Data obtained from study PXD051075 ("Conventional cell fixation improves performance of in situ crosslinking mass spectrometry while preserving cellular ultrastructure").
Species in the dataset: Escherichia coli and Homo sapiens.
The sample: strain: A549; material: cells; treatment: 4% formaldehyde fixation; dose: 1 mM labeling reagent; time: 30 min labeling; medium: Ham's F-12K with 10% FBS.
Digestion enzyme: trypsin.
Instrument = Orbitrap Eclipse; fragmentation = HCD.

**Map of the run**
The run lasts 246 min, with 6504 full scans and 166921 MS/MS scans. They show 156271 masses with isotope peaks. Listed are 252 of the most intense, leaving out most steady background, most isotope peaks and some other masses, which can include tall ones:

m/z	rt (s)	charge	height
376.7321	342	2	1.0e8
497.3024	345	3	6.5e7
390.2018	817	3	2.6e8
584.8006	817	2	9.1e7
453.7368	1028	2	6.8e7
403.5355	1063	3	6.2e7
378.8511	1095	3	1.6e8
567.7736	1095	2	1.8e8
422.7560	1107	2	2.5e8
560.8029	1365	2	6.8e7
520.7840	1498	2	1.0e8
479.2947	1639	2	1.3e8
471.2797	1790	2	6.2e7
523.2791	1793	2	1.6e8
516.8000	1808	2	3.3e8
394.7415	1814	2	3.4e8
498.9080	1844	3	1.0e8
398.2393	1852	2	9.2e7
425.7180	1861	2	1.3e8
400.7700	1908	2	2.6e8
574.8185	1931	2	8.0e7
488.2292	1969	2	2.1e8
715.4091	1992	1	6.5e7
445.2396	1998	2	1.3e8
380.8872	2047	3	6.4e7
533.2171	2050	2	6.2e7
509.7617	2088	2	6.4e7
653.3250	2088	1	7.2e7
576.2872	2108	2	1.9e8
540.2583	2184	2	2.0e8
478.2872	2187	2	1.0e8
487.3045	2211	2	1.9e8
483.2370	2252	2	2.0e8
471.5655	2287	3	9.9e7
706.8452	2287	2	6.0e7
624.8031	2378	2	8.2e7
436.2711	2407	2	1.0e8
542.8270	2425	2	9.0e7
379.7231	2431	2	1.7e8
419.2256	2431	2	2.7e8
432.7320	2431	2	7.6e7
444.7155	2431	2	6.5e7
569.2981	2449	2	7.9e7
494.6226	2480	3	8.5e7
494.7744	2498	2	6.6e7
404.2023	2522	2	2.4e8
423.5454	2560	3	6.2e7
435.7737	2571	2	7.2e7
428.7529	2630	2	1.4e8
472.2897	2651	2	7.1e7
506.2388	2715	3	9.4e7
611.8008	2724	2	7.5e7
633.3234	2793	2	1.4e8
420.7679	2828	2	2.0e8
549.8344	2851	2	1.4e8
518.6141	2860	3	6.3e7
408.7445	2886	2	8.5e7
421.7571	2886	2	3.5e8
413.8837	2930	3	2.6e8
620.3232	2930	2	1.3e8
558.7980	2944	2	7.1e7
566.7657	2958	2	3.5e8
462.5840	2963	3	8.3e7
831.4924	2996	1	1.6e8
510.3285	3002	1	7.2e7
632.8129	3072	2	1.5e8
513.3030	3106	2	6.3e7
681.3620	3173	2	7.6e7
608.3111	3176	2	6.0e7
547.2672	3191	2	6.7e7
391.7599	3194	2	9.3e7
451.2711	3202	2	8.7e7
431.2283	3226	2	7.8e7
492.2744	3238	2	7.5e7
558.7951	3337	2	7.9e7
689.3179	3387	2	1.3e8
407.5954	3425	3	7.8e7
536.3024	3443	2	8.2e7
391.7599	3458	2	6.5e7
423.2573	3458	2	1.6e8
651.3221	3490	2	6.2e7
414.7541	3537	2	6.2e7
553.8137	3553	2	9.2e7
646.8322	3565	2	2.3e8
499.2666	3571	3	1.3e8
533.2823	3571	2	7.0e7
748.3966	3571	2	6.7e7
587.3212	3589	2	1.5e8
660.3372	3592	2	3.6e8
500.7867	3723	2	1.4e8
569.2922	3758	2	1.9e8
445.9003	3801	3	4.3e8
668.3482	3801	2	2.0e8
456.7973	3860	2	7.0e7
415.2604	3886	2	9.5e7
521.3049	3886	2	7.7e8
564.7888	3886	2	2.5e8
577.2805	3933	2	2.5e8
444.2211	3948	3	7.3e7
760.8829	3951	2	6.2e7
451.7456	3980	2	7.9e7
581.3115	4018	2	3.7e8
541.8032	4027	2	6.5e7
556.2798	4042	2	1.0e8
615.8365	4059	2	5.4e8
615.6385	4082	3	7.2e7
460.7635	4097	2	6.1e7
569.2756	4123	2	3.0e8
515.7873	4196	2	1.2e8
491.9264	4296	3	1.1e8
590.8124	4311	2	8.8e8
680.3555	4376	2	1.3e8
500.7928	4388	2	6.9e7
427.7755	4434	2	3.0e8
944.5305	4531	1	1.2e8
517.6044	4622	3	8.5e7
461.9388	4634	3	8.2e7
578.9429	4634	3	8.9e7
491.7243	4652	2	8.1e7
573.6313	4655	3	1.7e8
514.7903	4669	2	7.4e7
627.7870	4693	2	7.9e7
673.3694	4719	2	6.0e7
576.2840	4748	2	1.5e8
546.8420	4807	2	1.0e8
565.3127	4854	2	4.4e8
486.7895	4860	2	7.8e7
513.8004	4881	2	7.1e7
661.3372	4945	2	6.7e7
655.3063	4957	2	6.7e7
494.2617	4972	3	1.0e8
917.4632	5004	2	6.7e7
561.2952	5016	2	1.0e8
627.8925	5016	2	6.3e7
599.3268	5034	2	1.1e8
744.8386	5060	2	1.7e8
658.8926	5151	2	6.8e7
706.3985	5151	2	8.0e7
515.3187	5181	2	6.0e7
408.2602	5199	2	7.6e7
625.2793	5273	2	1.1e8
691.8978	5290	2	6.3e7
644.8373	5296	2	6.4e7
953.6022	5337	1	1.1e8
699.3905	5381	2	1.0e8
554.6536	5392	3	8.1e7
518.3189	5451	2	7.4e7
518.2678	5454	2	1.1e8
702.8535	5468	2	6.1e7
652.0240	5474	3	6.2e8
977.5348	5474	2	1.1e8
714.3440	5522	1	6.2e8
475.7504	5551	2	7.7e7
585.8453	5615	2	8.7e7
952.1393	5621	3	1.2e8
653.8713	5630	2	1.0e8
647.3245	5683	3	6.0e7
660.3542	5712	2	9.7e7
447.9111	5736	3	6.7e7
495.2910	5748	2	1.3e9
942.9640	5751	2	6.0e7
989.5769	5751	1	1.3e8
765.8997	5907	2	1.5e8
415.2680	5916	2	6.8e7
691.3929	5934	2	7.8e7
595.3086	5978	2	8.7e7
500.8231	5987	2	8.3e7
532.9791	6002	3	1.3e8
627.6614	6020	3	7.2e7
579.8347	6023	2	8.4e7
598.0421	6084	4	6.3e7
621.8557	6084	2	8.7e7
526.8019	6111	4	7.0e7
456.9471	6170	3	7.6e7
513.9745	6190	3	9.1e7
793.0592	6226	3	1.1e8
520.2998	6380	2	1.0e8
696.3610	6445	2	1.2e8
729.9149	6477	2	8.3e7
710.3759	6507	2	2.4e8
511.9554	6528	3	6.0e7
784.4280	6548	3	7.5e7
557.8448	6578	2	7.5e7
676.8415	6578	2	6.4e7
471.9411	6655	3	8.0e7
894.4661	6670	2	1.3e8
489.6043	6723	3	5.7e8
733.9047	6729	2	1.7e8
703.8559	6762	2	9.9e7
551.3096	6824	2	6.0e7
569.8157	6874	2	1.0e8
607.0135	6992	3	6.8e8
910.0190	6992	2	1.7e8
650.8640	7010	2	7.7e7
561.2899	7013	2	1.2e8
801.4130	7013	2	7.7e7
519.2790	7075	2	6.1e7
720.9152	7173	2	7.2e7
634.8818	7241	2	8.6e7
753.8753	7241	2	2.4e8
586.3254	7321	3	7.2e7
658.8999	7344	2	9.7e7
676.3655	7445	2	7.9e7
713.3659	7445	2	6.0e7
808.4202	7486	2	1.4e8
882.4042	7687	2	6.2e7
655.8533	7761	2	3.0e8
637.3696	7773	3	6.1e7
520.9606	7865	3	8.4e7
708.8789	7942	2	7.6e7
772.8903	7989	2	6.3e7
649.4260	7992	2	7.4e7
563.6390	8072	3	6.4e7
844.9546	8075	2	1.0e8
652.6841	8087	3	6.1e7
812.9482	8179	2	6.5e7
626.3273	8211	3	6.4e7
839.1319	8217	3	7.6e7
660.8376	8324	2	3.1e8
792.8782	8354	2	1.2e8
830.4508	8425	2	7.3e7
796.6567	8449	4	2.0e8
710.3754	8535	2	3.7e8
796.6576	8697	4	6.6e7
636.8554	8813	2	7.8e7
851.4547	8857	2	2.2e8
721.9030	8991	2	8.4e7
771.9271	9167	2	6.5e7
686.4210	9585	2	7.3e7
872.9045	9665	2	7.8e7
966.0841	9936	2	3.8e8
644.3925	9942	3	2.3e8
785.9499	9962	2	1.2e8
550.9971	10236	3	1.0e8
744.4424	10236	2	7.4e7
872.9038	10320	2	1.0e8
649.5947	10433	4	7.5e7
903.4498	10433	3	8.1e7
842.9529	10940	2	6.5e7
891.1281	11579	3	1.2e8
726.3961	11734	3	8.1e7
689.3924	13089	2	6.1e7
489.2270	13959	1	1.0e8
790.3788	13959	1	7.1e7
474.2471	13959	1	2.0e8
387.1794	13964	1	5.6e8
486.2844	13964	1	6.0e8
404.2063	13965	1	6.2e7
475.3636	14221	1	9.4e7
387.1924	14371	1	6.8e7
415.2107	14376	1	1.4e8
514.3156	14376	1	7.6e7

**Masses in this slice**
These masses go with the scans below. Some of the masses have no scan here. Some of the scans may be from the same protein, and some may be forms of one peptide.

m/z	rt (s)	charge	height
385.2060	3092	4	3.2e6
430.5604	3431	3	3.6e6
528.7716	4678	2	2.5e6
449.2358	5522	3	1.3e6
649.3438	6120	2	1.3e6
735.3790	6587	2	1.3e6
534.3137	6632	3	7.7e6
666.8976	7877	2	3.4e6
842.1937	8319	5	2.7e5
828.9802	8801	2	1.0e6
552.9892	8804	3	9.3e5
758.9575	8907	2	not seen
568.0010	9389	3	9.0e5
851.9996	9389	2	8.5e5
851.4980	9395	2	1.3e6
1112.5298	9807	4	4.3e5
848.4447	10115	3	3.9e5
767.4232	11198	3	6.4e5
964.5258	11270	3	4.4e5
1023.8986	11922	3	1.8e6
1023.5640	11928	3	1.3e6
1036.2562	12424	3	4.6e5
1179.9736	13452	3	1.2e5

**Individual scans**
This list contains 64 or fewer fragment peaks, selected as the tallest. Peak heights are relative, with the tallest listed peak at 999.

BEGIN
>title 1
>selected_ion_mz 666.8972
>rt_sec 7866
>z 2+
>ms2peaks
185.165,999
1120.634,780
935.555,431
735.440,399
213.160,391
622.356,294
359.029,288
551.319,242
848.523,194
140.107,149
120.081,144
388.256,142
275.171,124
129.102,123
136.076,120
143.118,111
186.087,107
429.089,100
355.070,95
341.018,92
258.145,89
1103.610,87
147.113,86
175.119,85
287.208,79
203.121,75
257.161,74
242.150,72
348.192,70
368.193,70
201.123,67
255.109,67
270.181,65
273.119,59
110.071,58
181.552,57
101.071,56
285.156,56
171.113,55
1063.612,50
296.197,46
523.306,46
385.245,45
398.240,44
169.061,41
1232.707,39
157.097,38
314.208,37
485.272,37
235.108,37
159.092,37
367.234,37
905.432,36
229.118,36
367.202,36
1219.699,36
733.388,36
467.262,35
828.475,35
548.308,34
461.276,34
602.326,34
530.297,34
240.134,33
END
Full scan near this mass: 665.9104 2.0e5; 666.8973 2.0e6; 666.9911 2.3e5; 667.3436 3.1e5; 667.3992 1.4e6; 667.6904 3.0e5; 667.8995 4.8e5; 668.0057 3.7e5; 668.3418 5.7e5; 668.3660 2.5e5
Call: LVGQSIIAYLQK (confidence 0.99)
From: Coatomer subunit alpha (COPA, P53621)
Peak assignments: {"147.113": "y1", "275.171": "y2", "388.256": "y3", "551.319": "y4", "622.356": "y5", "735.440": "y6", "848.523": "y7", "935.555": "y8", "1063.612": "y9", "1120.634": "y10", "1219.699": "y11", "213.160": "b2", "270.181": "b3", "398.240": "b4", "485.272": "b5", "129.102": "y1-18", "257.161": "y2-18", "258.145": "y2-17", "523.306": "y9-18(2+)", "1103.610": "y10-17", "467.262": "b5-18", "185.165": "a2", "157.097": "VG internal", "186.087": "GQ internal", "201.123": "SI internal", "235.108": "AY internal", "242.150": "LQ internal", "255.109": "GQS-18 internal", "273.119": "GQS internal", "285.156": "VGQ internal", "296.197": "SII-18 internal", "314.208": "SII internal", "348.192": "IAY internal", "385.245": "SIIA internal", "461.276": "IIAY internal", "101.071": "imm Q", "136.076": "imm Y"}

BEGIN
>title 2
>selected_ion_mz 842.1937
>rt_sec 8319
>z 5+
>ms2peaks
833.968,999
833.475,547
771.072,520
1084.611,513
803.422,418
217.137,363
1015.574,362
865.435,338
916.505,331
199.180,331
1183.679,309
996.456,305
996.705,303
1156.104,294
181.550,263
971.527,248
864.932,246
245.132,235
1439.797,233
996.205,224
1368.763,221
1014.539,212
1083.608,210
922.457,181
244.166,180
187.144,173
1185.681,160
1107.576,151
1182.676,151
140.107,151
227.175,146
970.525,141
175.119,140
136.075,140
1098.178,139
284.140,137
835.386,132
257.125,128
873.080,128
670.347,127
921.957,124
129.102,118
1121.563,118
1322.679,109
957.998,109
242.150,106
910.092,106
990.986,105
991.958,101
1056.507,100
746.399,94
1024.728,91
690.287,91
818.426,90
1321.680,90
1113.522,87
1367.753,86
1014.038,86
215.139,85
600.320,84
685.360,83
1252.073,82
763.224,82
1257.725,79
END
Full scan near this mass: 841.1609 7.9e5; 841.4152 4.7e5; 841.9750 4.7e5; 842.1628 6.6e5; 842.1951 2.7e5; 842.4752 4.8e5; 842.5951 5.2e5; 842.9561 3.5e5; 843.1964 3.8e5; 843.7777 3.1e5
Call: ILSAC(cam)EKNPTDAYQLNYDMHNPFDIC(cam)AASYRPIYR (confidence 0.60)
From: Coatomer subunit alpha (COPA, P53621), if the peptide is right
Peak assignments: {"175.119": "y1", "685.360": "y11(2+)", "864.932": "y14(2+)", "921.957": "y15(2+)", "1113.522": "y18(2+)", "1252.073": "y20(2+)", "227.175": "b2", "199.180": "a2", "136.075": "imm Y", "865.435": "y14(2+) isotope", "922.457": "y15(2+) isotope"}
Apparently also in the isolation window: MIAGQVLDINLAAEPK [z=2] - y2 244.166, b2 245.132, b6 600.320, y9 970.525, y10 1083.608, y11 1182.676, y13 1367.753

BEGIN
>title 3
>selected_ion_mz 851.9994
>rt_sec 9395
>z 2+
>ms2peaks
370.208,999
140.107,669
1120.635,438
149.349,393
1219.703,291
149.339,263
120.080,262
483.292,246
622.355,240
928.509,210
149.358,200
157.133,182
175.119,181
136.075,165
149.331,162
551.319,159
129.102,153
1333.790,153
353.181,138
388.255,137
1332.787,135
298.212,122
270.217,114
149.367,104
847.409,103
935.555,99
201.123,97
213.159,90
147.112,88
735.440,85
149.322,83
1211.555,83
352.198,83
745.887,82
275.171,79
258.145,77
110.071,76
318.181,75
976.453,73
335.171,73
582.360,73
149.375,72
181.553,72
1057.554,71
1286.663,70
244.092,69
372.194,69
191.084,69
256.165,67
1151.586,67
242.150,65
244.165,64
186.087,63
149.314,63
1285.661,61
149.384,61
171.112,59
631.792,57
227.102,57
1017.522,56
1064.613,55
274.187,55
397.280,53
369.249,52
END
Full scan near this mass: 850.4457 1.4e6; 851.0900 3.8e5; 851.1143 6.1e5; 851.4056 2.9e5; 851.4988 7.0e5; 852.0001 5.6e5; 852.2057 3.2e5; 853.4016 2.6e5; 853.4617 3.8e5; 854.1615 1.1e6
Call: NAK(prop)LVGQSIIAYLQK picked at isotope +1 (confidence 0.90)
From: Coatomer subunit alpha (COPA, P53621)
Peak assignments: {"147.112": "y1", "275.171": "y2", "388.255": "y3", "551.319": "y4", "622.355": "y5", "735.440": "y6", "935.555": "y8", "1120.635": "y10", "1219.703": "y11", "1332.787": "y12", "186.087": "b2", "370.208": "b3", "483.292": "b4", "582.360": "b5", "129.102": "y1-18", "258.145": "y2-17", "352.198": "b3-18", "353.181": "b3-17", "201.123": "SI internal", "213.159": "LV internal", "242.150": "LQ internal", "256.165": "AK(prop) internal", "270.217": "K(prop)L-28 internal", "298.212": "K(prop)L internal", "369.249": "AK(prop)L internal", "397.280": "K(prop)LV internal", "136.075": "imm Y", "1333.790": "y12 isotope"}

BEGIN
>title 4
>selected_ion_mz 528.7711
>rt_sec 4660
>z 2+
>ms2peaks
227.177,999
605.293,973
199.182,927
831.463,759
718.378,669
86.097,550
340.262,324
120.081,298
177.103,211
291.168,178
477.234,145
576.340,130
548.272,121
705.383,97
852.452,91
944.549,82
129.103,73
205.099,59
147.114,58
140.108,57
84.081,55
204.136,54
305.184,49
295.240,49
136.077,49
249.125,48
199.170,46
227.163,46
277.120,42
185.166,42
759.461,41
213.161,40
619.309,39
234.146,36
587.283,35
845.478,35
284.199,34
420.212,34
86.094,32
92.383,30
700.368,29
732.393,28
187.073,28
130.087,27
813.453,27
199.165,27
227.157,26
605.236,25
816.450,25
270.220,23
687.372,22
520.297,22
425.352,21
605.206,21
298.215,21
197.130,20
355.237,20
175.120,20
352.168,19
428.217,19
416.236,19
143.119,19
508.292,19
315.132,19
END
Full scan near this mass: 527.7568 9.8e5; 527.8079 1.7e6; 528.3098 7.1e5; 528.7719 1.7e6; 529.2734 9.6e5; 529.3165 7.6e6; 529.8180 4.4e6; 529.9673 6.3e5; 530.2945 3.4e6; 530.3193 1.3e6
Call: GFFEGTIASK (confidence 0.99)
From: Coatomer subunit alpha (COPA, P53621)
Peak assignments: {"147.114": "y1", "234.146": "y2", "305.184": "y3", "576.340": "y6", "705.383": "y7", "852.452": "y8", "205.099": "b2", "352.168": "b3", "129.103": "y1-18", "130.087": "y1-17", "687.372": "y7-18", "177.103": "a2", "84.081": "imm K-17", "86.097": "imm L/I", "120.081": "imm F"}

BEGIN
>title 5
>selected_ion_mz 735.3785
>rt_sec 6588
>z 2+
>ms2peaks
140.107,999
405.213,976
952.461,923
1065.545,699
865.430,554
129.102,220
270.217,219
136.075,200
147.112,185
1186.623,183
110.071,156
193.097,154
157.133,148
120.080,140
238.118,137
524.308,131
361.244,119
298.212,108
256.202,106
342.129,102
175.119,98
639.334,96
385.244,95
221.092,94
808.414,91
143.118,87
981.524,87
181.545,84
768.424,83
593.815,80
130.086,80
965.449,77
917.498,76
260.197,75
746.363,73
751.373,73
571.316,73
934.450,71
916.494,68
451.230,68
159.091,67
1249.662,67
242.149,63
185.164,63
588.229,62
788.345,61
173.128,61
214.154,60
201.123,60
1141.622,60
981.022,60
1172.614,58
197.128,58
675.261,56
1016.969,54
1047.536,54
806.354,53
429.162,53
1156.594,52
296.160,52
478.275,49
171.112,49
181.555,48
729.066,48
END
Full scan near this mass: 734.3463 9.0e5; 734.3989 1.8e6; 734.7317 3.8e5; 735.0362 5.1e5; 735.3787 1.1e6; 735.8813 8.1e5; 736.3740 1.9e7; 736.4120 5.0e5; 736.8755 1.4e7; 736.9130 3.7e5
Call: GYK(prop)LSPEDYTLK (confidence 0.90)
From: Cathepsin D (CTSD, P07339)
Peak assignments: {"147.112": "y1", "260.197": "y2", "361.244": "y3", "524.308": "y4", "639.334": "y5", "865.430": "y7", "952.461": "y8", "1065.545": "y9", "1249.662": "y10", "221.092": "b2", "405.213": "b3", "129.102": "y1-18", "130.086": "y1-17", "934.450": "y8-18", "1047.536": "y9-18", "193.097": "a2", "173.128": "LS-28 internal", "201.123": "LS internal", "270.217": "K(prop)L-28 internal", "298.212": "K(prop)L internal", "342.129": "PED internal", "385.244": "K(prop)LS internal", "429.162": "SPED internal", "136.075": "imm Y"}

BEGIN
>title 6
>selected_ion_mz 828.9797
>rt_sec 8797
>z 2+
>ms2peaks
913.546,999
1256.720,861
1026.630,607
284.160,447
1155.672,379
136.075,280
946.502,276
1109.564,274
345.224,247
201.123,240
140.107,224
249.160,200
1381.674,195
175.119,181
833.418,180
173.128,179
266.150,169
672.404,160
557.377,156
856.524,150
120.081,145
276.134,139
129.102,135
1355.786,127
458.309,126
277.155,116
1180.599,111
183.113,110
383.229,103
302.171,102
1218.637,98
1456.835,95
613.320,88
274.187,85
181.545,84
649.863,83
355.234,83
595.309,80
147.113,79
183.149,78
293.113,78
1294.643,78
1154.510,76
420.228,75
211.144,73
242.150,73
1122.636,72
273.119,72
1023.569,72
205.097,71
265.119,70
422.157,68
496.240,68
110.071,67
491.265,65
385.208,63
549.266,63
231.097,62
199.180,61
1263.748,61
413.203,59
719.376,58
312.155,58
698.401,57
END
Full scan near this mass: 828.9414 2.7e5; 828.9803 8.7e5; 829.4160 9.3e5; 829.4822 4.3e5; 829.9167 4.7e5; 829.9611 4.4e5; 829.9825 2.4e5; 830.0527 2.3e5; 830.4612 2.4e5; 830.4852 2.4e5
Call: VTTVTEIGK(prop)DVIGLR (confidence 0.90)
From: Coatomer subunit alpha (COPA, P53621)
Peak assignments: {"175.119": "y1", "345.224": "y3", "458.309": "y4", "557.377": "y5", "672.404": "y6", "856.524": "y7", "913.546": "y8", "1026.630": "y9", "1155.672": "y10", "1256.720": "y11", "1355.786": "y12", "1456.835": "y13", "201.123": "b2", "302.171": "b3", "183.113": "b2-18", "284.160": "b3-18", "383.229": "b4-18", "613.320": "b6-18", "173.128": "a2", "231.097": "TE internal", "242.150": "GK(prop) internal", "355.234": "IGK(prop) internal", "385.208": "DVIG internal"}

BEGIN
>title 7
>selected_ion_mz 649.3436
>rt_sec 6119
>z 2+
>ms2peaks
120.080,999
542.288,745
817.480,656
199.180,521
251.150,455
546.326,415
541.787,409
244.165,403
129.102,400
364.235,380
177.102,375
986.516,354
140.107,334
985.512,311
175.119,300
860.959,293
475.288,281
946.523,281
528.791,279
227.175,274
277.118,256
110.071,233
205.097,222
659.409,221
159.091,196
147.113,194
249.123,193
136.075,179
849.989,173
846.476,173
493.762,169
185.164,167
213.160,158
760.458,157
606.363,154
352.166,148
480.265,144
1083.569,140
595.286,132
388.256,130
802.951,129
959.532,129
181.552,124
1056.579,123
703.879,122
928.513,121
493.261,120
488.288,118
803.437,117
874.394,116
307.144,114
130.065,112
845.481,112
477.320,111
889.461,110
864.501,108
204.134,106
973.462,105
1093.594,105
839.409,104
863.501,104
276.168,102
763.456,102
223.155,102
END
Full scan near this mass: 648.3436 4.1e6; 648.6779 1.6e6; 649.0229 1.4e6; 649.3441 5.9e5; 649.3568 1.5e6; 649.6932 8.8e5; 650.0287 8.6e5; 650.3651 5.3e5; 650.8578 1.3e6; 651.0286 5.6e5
Compared with scan 4, this peptide measures about 241.14 Da heavier. Shared peaks include that scan's b2, b3 and y1. Shifted by that mass: that scan's y2 to 475.288 (y4 here), y3 to 546.326 (y5 here), y6 to 817.480 (y8 here), y7 to 946.523 (y9 here), y8 to 1093.594 (y10 here).
Call: GFFEGTIASK(prop)GK (confidence 0.90)
From: Coatomer subunit alpha (COPA, P53621)
Peak assignments: {"147.113": "y1", "204.134": "y2", "388.256": "y3", "475.288": "y4", "546.326": "y5", "659.409": "y6", "760.458": "y7", "817.480": "y8", "946.523": "y9", "1093.594": "y10", "205.097": "b2", "352.166": "b3", "129.102": "y1-18", "928.513": "y9-18", "177.102": "a2", "120.080": "imm F"}

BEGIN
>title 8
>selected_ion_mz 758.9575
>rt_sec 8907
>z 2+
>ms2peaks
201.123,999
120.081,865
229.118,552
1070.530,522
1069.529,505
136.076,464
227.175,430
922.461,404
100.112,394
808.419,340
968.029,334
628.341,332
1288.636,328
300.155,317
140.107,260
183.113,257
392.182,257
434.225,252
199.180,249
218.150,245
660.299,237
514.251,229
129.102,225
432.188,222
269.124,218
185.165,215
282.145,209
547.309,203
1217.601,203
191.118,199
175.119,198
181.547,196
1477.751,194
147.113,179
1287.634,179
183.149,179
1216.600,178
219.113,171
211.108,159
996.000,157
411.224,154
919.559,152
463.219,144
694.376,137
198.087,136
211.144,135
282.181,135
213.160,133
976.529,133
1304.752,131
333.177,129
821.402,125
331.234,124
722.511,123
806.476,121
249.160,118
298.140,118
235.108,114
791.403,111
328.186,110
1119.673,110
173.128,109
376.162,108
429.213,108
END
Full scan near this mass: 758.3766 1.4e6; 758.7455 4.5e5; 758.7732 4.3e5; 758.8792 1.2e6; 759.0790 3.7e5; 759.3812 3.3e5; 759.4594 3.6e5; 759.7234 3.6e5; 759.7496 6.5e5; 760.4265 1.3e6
Call: LVGQSIIAYLQK(prop)K (confidence 0.40)
From: Coatomer subunit alpha (COPA, P53621), if the peptide is right
Peak assignments: {"147.113": "y1", "331.234": "y2", "806.476": "y6", "919.559": "y7", "1119.673": "y9", "1304.752": "y11", "213.160": "b2", "129.102": "y1-18", "185.165": "a2", "136.076": "imm Y"}

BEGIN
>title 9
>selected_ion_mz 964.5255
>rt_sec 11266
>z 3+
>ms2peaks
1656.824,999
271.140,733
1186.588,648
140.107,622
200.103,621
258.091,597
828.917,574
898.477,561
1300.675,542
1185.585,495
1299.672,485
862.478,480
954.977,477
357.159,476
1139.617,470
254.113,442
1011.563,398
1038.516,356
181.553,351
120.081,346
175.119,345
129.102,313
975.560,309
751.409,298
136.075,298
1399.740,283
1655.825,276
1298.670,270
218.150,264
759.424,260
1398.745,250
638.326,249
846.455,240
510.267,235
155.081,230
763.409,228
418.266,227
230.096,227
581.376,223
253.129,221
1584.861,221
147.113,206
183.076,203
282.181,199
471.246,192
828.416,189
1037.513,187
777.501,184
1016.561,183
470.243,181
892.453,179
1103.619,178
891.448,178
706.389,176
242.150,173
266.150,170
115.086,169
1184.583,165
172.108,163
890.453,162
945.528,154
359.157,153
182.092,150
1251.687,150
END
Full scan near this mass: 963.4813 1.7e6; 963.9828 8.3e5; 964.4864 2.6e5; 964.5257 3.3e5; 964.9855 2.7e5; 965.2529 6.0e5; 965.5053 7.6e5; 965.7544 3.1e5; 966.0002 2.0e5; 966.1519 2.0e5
Call: LLHDQVGVIQFGPYK(prop)QLFLQTYAR picked at isotope +1 (confidence 0.90)
From: Coatomer subunit alpha (COPA, P53621)
Peak assignments: {"175.119": "y1", "510.267": "y4", "638.326": "y5", "751.409": "y6", "898.477": "y7", "1011.563": "y8", "1139.617": "y9", "706.389": "b6", "763.409": "b7", "862.478": "b8", "975.560": "b9", "1103.619": "b10", "120.081": "imm F", "136.075": "imm Y"}

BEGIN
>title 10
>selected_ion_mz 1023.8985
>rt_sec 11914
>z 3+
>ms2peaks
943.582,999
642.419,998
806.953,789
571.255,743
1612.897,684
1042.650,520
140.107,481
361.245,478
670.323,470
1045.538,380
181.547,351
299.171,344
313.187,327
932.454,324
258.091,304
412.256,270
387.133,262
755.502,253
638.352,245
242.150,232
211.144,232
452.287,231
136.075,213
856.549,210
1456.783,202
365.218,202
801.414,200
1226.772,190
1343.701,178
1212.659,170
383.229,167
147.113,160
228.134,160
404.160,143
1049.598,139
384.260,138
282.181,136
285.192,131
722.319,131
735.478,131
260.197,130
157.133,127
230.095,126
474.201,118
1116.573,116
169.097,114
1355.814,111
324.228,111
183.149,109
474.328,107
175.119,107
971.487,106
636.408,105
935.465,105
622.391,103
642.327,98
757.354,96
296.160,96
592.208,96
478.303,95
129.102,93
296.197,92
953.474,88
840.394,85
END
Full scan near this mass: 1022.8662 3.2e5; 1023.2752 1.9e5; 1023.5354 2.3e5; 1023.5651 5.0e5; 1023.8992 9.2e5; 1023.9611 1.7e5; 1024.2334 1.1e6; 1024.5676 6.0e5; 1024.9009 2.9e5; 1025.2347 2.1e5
Call: AIGAVPLIQGEYMIPC(cam)EK(prop)VSTLPAITLK picked at isotope +1 (confidence 0.90)
From: Cathepsin D (CTSD, P07339)
Peak assignments: {"147.113": "y1", "260.197": "y2", "361.245": "y3", "474.328": "y4", "642.419": "y6", "755.502": "y7", "856.549": "y8", "943.582": "y9", "1042.650": "y10", "1226.772": "y11", "1355.814": "y12", "1612.897": "y14", "806.953": "y14(2+)", "242.150": "b3", "313.187": "b4", "412.256": "b5", "622.391": "b7", "735.478": "b8", "1049.598": "b11", "1212.659": "b12", "1343.701": "b13", "1456.783": "b14", "129.102": "y1-18", "157.133": "a2", "285.192": "a4", "384.260": "a5", "169.097": "PA internal", "183.149": "PL-28 internal", "211.144": "PL internal", "228.134": "GAV internal", "230.095": "PC(cam)-28 internal", "258.091": "PC(cam) internal", "282.181": "LPA internal", "299.171": "IQG internal", "324.228": "PLI internal", "383.229": "TLPA internal", "387.133": "PC(cam)E internal", "452.287": "PLIQ internal", "474.201": "C(cam)EK(prop) internal", "571.255": "PC(cam)EK(prop) internal", "638.352": "PLIQGE internal", "670.323": "PC(cam)EK(prop)V internal", "757.354": "PC(cam)EK(prop)VS internal", "136.075": "imm Y"}

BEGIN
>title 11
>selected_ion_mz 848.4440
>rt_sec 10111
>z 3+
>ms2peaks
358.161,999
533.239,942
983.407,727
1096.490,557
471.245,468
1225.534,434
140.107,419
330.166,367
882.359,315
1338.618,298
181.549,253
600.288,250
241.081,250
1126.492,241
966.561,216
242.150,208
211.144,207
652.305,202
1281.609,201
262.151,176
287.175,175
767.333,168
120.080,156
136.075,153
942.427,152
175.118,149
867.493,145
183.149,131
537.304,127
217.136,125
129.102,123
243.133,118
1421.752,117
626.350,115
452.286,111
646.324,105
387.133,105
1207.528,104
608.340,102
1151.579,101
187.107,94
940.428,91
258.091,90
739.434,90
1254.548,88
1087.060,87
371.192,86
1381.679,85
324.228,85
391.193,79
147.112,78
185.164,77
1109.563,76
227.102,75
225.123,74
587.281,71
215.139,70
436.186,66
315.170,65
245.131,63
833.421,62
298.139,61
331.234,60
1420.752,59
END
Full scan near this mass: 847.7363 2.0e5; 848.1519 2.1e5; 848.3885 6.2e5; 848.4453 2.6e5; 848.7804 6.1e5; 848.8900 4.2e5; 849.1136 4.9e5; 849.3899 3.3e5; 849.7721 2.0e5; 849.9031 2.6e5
Call: ELQK(prop)AIGAVPLIQGEYMIPC(cam)EK (confidence 0.90)
From: Cathepsin D (CTSD, P07339)
Peak assignments: {"147.112": "y1", "436.186": "y3", "533.239": "y4", "646.324": "y5", "940.428": "y7", "1126.492": "y9", "1254.548": "y10", "243.133": "b2", "371.192": "b3", "626.350": "b5", "739.434": "b6", "867.493": "b8", "966.561": "b9", "129.102": "y1-18", "225.123": "b2-18", "537.304": "b4-18", "608.340": "b5-18", "215.139": "a2", "242.150": "AIG internal", "324.228": "PLI internal", "387.133": "PC(cam)E internal", "452.286": "PLIQ internal", "136.075": "imm Y"}

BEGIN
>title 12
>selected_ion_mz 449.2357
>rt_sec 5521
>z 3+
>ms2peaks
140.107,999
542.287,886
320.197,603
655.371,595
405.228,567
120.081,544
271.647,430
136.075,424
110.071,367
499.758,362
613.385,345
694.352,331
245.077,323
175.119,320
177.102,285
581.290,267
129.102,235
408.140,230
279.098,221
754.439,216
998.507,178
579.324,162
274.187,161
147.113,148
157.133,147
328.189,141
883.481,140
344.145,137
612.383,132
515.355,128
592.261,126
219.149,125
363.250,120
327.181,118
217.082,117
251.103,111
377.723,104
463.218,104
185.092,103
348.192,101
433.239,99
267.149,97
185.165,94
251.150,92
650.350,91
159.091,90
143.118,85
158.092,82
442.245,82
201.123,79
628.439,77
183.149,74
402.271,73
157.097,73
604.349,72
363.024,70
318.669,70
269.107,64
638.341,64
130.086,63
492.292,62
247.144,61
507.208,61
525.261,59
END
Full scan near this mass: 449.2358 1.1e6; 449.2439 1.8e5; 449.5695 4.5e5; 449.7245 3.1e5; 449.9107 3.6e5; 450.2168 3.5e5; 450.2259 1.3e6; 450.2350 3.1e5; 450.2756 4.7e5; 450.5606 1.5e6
Call: K(prop)YDEVLHMVR (confidence 0.85)
From: Coatomer subunit alpha (COPA, P53621)
Peak assignments: {"175.119": "y1", "274.187": "y2", "405.228": "y3", "542.287": "y4", "271.647": "y4(2+)", "655.371": "y5", "328.189": "y5(2+)", "754.439": "y6", "377.723": "y6(2+)", "883.481": "y7", "442.245": "y7(2+)", "998.507": "y8", "499.758": "y8(2+)", "581.290": "y9(2+)", "348.192": "b2", "463.218": "b3", "592.261": "b4", "158.092": "y1-17", "525.261": "y4-17", "638.341": "y5-17", "433.239": "y7-18(2+)", "157.133": "a1", "320.197": "a2", "217.082": "DE-28 internal", "245.077": "DE internal", "251.103": "YD-28 internal", "251.150": "LH internal", "269.107": "HM internal", "279.098": "YD internal", "344.145": "DEV internal", "408.140": "YDE internal", "507.208": "YDEV internal", "110.071": "imm H", "136.075": "imm Y"}

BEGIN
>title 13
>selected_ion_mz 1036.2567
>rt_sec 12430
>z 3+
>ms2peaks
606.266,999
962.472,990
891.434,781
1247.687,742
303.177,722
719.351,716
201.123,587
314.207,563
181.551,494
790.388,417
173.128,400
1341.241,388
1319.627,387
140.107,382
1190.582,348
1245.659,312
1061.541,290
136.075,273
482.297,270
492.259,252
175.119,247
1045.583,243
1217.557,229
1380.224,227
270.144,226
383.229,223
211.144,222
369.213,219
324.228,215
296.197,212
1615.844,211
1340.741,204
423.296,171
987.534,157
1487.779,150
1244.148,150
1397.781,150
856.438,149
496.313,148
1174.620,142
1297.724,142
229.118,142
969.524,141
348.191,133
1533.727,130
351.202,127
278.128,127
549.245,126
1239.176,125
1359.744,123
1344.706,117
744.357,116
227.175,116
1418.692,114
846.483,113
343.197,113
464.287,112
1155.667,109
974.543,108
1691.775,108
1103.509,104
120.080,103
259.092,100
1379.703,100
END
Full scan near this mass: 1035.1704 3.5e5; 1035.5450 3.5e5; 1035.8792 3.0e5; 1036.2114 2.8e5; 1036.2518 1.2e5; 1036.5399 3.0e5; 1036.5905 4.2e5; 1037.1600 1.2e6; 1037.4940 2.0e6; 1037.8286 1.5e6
Call: SILLSVPLLVVDNKQEIAEAQQLITICR (confidence 0.99)
From: Coatomer subunit alpha (COPA, P53621)
Peak assignments: {"175.119": "y1", "278.128": "y2", "492.259": "y4", "303.177": "y5(2+)", "846.483": "y7", "974.543": "y8", "1045.583": "y9", "1174.620": "y10", "1245.659": "y11", "1487.779": "y13", "1615.844": "y14", "1247.687": "y22(2+)", "1340.741": "y24(2+)", "201.123": "b2", "314.207": "b3", "351.202": "y6-17(2+)", "1239.176": "y22-17(2+)", "296.197": "b3-18", "496.313": "b5-18", "173.128": "a2", "324.228": "PLL internal", "423.296": "VPLL internal", "1341.241": "y24(2+) isotope"}

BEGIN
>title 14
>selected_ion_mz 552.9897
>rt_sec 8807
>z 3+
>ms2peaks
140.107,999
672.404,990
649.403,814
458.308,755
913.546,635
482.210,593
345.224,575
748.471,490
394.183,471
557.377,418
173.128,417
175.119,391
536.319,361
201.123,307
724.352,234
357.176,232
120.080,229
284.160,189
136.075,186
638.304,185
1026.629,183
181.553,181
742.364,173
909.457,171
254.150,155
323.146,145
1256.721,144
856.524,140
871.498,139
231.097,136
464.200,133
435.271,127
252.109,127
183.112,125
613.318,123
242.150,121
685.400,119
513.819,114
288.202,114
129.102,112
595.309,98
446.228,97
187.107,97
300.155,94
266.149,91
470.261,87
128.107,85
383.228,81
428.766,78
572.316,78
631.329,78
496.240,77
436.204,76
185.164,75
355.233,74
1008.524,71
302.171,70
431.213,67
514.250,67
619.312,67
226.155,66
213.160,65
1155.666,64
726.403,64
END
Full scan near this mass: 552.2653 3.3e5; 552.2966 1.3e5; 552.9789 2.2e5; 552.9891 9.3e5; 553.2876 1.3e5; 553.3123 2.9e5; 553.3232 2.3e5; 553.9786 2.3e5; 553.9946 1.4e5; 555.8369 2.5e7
Same neutral mass as scan 6, in a different charge state and at about the same time. Shared peaks include that scan's y4, y5, y6, y7, y8, y9, y10 and y11.
Call: VTTVTEIGK(prop)DVIGLR (confidence 0.90)
From: Coatomer subunit alpha (COPA, P53621)
Peak assignments: {"175.119": "y1", "288.202": "y2", "345.224": "y3", "458.308": "y4", "557.377": "y5", "672.404": "y6", "856.524": "y7", "428.766": "y7(2+)", "913.546": "y8", "1026.629": "y9", "513.819": "y9(2+)", "1155.666": "y10", "1256.721": "y11", "201.123": "b2", "302.171": "b3", "631.329": "b6", "183.112": "b2-18", "284.160": "b3-18", "383.228": "b4-18", "613.318": "b6-18", "726.403": "b7-18", "173.128": "a2", "185.164": "VI-28 internal", "213.160": "VI internal", "231.097": "TE internal", "242.150": "GK(prop) internal", "300.155": "K(prop)D internal", "355.233": "IGK(prop) internal", "357.176": "GK(prop)D internal", "431.213": "TVTE internal", "470.261": "IGK(prop)D internal"}

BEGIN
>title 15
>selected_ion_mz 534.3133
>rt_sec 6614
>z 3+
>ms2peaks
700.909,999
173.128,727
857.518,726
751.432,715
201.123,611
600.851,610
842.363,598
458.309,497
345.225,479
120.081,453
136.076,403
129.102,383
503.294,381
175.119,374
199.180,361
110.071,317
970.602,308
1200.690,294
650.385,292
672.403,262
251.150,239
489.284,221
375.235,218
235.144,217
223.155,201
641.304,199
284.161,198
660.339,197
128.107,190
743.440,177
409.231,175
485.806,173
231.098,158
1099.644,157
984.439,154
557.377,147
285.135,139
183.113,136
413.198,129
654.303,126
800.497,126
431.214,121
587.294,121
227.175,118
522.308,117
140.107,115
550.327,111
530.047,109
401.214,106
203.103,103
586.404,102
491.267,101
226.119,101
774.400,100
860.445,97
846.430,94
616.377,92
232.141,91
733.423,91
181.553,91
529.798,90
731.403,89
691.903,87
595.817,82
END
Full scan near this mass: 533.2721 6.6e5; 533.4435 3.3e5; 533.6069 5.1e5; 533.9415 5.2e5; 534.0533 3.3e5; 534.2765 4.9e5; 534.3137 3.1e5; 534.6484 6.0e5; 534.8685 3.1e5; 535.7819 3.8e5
Against scan 6, this peptide measures about 56.03 Da lighter. Shared peaks include scan 6's b2, y1, y3, y4, y5 and y6. Shifted by that mass: scan 6's y7 to 800.497, y8 to 857.518, y9 to 970.602, y10 to 1099.644, y11 to 1200.690.
Call: VTTVTEIGKDVIGLR (confidence 0.99)
From: Coatomer subunit alpha (COPA, P53621)
Peak assignments: {"175.119": "y1", "345.225": "y3", "458.309": "y4", "557.377": "y5", "672.403": "y6", "800.497": "y7", "857.518": "y8", "970.602": "y9", "485.806": "y9(2+)", "1099.644": "y10", "550.327": "y10(2+)", "1200.690": "y11", "600.851": "y11(2+)", "650.385": "y12(2+)", "700.909": "y13(2+)", "751.432": "y14(2+)", "201.123": "b2", "691.903": "y13-18(2+)", "183.113": "b2-18", "284.161": "b3-18", "173.128": "a2", "203.103": "TT internal", "231.098": "TE internal", "431.214": "TVTE internal"}

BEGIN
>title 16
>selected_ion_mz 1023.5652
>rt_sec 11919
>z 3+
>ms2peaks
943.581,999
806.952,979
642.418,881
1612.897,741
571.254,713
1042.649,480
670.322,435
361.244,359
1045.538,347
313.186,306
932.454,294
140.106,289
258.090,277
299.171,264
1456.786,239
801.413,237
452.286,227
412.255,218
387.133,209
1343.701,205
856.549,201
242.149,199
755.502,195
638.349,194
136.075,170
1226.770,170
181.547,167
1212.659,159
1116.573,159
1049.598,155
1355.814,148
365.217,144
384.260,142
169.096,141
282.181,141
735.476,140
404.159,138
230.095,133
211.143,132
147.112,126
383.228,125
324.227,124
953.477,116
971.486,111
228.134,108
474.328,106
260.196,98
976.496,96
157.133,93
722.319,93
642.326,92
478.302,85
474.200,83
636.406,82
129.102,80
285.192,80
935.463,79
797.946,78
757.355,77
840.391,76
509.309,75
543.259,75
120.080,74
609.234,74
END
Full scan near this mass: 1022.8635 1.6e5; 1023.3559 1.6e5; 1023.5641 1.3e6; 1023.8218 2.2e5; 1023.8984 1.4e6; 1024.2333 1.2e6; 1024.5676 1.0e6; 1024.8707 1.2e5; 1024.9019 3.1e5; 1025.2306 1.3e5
Call: AIGAVPLIQGEYMIPC(cam)EK(prop)VSTLPAITLK (confidence 0.90)
From: Cathepsin D (CTSD, P07339)
Peak assignments: {"147.112": "y1", "260.196": "y2", "361.244": "y3", "474.328": "y4", "642.418": "y6", "755.502": "y7", "856.549": "y8", "943.581": "y9", "1042.649": "y10", "1226.770": "y11", "1355.814": "y12", "1612.897": "y14", "806.952": "y14(2+)", "242.149": "b3", "313.186": "b4", "412.255": "b5", "509.309": "b6", "735.476": "b8", "1049.598": "b11", "1212.659": "b12", "1343.701": "b13", "1456.786": "b14", "129.102": "y1-18", "797.946": "y14-18(2+)", "157.133": "a2", "285.192": "a4", "384.260": "a5", "169.096": "PA internal", "211.143": "PL internal", "228.134": "GAV internal", "230.095": "PC(cam)-28 internal", "258.090": "PC(cam) internal", "282.181": "LPA internal", "299.171": "IQG internal", "324.227": "PLI internal", "383.228": "TLPA internal", "387.133": "PC(cam)E internal", "452.286": "PLIQ internal", "474.200": "C(cam)EK(prop) internal", "571.254": "PC(cam)EK(prop) internal", "638.349": "PLIQGE internal", "670.322": "PC(cam)EK(prop)V internal", "757.355": "PC(cam)EK(prop)VS internal", "136.075": "imm Y"}

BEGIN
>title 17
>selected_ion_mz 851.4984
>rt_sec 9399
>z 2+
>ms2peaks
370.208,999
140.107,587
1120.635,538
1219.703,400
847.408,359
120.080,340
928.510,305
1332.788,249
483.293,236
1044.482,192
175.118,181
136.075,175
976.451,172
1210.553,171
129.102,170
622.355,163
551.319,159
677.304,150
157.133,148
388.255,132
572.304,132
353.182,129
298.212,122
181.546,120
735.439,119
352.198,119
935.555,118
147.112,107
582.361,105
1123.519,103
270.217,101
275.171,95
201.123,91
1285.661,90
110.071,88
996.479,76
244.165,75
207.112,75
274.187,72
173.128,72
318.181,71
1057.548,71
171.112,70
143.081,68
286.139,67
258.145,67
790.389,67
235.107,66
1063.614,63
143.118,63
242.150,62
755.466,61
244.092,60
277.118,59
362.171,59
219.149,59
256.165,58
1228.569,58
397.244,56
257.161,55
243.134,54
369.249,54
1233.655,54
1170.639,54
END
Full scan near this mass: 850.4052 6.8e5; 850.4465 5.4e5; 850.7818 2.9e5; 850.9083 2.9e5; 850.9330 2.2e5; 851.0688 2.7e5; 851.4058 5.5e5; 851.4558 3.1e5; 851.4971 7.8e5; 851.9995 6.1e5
Compared with scan 1, this peptide measures about 369.20 Da heavier. Shared peaks include that scan's y3, y4, y5, y6, y8, y9, y10 and y11. Moved by the same mass: that scan's b2 to 582.361 (b5 here).
Call: NAK(prop)LVGQSIIAYLQK (confidence 0.90)
From: Coatomer subunit alpha (COPA, P53621)
Peak assignments: {"147.112": "y1", "275.171": "y2", "388.255": "y3", "551.319": "y4", "622.355": "y5", "735.439": "y6", "935.555": "y8", "1063.614": "y9", "1120.635": "y10", "1219.703": "y11", "1332.788": "y12", "370.208": "b3", "483.293": "b4", "582.361": "b5", "129.102": "y1-18", "257.161": "y2-18", "258.145": "y2-17", "352.198": "b3-18", "353.182": "b3-17", "173.128": "SI-28 internal", "201.123": "SI internal", "207.112": "AY-28 internal", "235.107": "AY internal", "242.150": "LQ internal", "256.165": "AK(prop) internal", "270.217": "K(prop)L-28 internal", "298.212": "K(prop)L internal", "369.249": "AK(prop)L internal", "136.075": "imm Y"}

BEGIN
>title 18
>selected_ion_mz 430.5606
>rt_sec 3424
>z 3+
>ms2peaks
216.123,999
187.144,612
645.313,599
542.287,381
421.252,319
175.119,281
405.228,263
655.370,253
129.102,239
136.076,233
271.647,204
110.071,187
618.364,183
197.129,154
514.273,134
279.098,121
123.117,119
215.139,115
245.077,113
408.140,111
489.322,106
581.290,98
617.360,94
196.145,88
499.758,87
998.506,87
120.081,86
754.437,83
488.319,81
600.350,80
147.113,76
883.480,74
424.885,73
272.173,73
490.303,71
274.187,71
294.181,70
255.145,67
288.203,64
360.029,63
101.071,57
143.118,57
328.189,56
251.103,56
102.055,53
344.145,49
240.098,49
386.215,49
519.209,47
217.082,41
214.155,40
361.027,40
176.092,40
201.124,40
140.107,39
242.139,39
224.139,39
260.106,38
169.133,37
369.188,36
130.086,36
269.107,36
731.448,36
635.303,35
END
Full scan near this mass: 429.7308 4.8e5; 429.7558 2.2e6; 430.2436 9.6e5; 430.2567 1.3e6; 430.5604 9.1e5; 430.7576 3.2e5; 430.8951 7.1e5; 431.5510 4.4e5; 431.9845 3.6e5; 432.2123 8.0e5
Relative to scan 12, this peptide measures about 56.03 Da lighter. The peaks in common include scan 12's y4(2+), y5, y5(2+), y6, y7, y8, y8(2+) and y9(2+).
Call: KYDEVLHMVR (confidence 0.99)
From: Coatomer subunit alpha (COPA, P53621)
Peak assignments: {"175.119": "y1", "274.187": "y2", "405.228": "y3", "542.287": "y4", "271.647": "y4(2+)", "655.370": "y5", "328.189": "y5(2+)", "754.437": "y6", "883.480": "y7", "998.506": "y8", "499.758": "y8(2+)", "581.290": "y9(2+)", "635.303": "b5", "519.209": "b4-17", "260.106": "b4-17(2+)", "424.885": "parent-17(3+)", "344.145": "DEV internal", "408.140": "YDE internal", "102.055": "imm E", "110.071": "imm H", "136.076": "imm Y"}

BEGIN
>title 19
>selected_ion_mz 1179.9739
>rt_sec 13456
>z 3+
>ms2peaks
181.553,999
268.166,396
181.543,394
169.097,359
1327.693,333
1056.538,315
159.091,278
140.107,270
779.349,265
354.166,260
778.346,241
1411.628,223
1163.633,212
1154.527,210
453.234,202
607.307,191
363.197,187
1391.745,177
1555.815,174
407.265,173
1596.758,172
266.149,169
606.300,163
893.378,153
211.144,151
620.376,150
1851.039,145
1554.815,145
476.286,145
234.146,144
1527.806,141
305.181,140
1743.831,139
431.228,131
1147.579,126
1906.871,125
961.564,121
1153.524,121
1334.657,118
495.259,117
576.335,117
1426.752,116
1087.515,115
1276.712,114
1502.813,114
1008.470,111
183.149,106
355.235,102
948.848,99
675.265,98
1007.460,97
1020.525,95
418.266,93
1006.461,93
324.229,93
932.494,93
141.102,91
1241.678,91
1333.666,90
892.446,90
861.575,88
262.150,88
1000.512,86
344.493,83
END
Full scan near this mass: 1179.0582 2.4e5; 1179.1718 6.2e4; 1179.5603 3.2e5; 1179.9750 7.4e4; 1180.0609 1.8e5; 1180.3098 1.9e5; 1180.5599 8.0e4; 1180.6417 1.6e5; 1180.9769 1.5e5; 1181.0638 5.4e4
Call: LLQPPAPIMPLDTNWPLLTVSK(prop)GFFEGTIASK (confidence 0.40)
From: Coatomer subunit alpha (COPA, P53621), if the peptide is right
Peak assignments: {"234.146": "y2", "305.181": "y3", "418.266": "y4", "576.335": "y6", "1056.538": "y10", "1327.693": "y12", "1426.752": "y13", "1527.806": "y14", "1851.039": "y17", "355.235": "b3", "620.376": "b6", "961.564": "b9", "1241.678": "b22(2+)", "266.149": "PPA internal", "324.229": "PLL internal", "476.286": "PPAPI internal", "159.091": "imm W"}

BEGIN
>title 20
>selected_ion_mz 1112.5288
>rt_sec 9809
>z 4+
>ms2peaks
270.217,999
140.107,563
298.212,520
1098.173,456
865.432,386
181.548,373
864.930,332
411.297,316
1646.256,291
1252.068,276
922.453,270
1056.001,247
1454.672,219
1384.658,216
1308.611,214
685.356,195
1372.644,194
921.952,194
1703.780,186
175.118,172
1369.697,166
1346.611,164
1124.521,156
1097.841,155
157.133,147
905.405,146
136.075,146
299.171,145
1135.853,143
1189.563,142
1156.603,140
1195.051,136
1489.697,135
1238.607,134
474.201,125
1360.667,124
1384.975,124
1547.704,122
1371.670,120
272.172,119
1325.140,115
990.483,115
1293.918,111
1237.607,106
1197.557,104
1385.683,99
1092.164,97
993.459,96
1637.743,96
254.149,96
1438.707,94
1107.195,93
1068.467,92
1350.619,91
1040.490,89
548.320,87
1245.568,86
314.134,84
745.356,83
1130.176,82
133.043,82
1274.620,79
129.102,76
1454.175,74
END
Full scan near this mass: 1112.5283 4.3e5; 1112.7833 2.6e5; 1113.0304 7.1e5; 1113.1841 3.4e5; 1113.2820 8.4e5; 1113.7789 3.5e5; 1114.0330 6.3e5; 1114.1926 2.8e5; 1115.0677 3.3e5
Call: K(prop)ILSAC(cam)EK(prop)NPTDAYQLNYDMHNPFDIC(cam)AASYRPIYR (confidence 0.40)
From: Coatomer subunit alpha (COPA, P53621), if the peptide is right
Peak assignments: {"175.118": "y1", "548.320": "y4", "1369.697": "y11", "685.356": "y11(2+)", "864.930": "y14(2+)", "921.952": "y15(2+)", "990.483": "y16(2+)", "1056.001": "y17(2+)", "1195.051": "y19(2+)", "1252.068": "y20(2+)", "1308.611": "y21(2+)", "1372.644": "y22(2+)", "1454.175": "y23(2+)", "1489.697": "y24(2+)", "993.459": "y24(3+)", "1646.256": "y27(2+)", "1097.841": "y27(3+)", "1135.853": "y28(3+)", "298.212": "b2", "411.297": "b3", "1156.603": "b9", "1238.607": "y10-18", "1637.743": "y27-17(2+)", "157.133": "a1", "270.217": "a2", "299.171": "K(prop)N internal", "314.134": "PTD internal", "474.201": "C(cam)EK(prop) internal", "133.043": "imm C(cam)", "136.075": "imm Y", "865.432": "y14(2+) isotope", "922.453": "y15(2+) isotope", "1098.173": "y27(3+) isotope", "1454.672": "y23(2+) isotope"}

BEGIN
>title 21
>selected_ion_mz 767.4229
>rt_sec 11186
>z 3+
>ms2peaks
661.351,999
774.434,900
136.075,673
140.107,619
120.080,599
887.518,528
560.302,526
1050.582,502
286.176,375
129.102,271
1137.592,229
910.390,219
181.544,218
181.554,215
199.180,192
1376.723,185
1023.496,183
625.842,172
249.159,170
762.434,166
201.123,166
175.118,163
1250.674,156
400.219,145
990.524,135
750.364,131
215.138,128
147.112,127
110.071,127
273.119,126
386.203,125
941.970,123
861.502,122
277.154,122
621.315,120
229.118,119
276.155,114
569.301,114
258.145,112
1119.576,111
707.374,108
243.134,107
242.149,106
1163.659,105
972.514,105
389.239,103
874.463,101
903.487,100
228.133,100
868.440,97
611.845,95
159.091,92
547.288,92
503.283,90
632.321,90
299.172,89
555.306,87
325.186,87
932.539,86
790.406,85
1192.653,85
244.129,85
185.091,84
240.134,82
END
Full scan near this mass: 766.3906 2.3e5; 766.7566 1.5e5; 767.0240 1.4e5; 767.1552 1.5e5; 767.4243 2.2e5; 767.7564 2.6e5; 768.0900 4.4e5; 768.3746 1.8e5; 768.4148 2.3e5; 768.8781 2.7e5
Call: TK(prop)NFDKLSFLYLITGNLEK (confidence 0.90)
From: Coatomer subunit alpha (COPA, P53621)
Peak assignments: {"147.112": "y1", "276.155": "y2", "389.239": "y3", "503.283": "y4", "560.302": "y5", "661.351": "y6", "774.434": "y7", "887.518": "y8", "1050.582": "y9", "1163.659": "y10", "286.176": "b2", "400.219": "b3", "547.288": "b4", "790.406": "b6", "903.487": "b7", "990.524": "b8", "1137.592": "b9", "569.301": "b9(2+)", "1250.674": "b10", "625.842": "b10(2+)", "707.374": "b11(2+)", "129.102": "y1-18", "258.145": "y2-18", "972.514": "b8-18", "1119.576": "b9-18", "201.123": "LS internal", "215.138": "IT internal", "228.133": "NL internal", "243.134": "LE internal", "244.129": "DK internal", "249.159": "LY-28 internal", "273.119": "TGN internal", "277.154": "LY internal", "299.172": "K(prop)N internal", "386.203": "ITGN internal", "120.080": "imm F", "136.075": "imm Y"}

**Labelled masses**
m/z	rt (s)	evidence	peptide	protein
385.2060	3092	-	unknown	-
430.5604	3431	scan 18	KYDEVLHMVR	COPA
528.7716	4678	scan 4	GFFEGTIASK	COPA
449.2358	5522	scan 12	K(prop)YDEVLHMVR	COPA
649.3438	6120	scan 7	GFFEGTIASK(prop)GK	COPA
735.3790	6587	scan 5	GYK(prop)LSPEDYTLK	CTSD
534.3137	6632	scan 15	VTTVTEIGKDVIGLR	COPA
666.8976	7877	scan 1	LVGQSIIAYLQK	COPA
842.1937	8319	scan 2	ILSAC(cam)EKNPTDAYQLNYDMHNPFDIC(cam)AASYRPIYR (uncertain)	COPA, if the peptide is right
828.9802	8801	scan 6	VTTVTEIGK(prop)DVIGLR	COPA
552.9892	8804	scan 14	VTTVTEIGK(prop)DVIGLR	COPA
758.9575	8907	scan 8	LVGQSIIAYLQK(prop)K (only a guess)	COPA, if the peptide is right
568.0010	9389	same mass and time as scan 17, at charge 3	NAK(prop)LVGQSIIAYLQK	COPA
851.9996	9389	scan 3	NAK(prop)LVGQSIIAYLQK picked at isotope +1	COPA
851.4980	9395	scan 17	NAK(prop)LVGQSIIAYLQK	COPA
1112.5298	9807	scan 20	K(prop)ILSAC(cam)EK(prop)NPTDAYQLNYDMHNPFDIC(cam)AASYRPIYR (only a guess)	COPA, if the peptide is right
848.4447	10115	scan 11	ELQK(prop)AIGAVPLIQGEYMIPC(cam)EK	CTSD
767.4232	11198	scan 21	TK(prop)NFDKLSFLYLITGNLEK	COPA
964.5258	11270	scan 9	LLHDQVGVIQFGPYK(prop)QLFLQTYAR picked at isotope +1	COPA
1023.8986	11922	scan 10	AIGAVPLIQGEYMIPC(cam)EK(prop)VSTLPAITLK picked at isotope +1	CTSD
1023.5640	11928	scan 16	AIGAVPLIQGEYMIPC(cam)EK(prop)VSTLPAITLK	CTSD
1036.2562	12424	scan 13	SILLSVPLLVVDNKQEIAEAQQLITICR	COPA
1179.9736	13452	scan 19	LLQPPAPIMPLDTNWPLLTVSK(prop)GFFEGTIASK (only a guess)	COPA, if the peptide is right

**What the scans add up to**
- Scans 1, 3, 4, 6, 7, 9, 12, 13, 14, 15, 17, 18 and 21: 9 peptides of Coatomer subunit alpha (COPA, P53621). These scans cover residues 607-631, 697-715, 816-827, 942-965, 1031-1058 and 1203-1217 of its 1224 residues. Scans 2, 8, 19 and 20 may belong here too.
- Scans 5, 10, 11 and 16: 3 peptides of Cathepsin D (CTSD, P07339). These scans cover residues 310-341 and 346-357 of its 412 residues.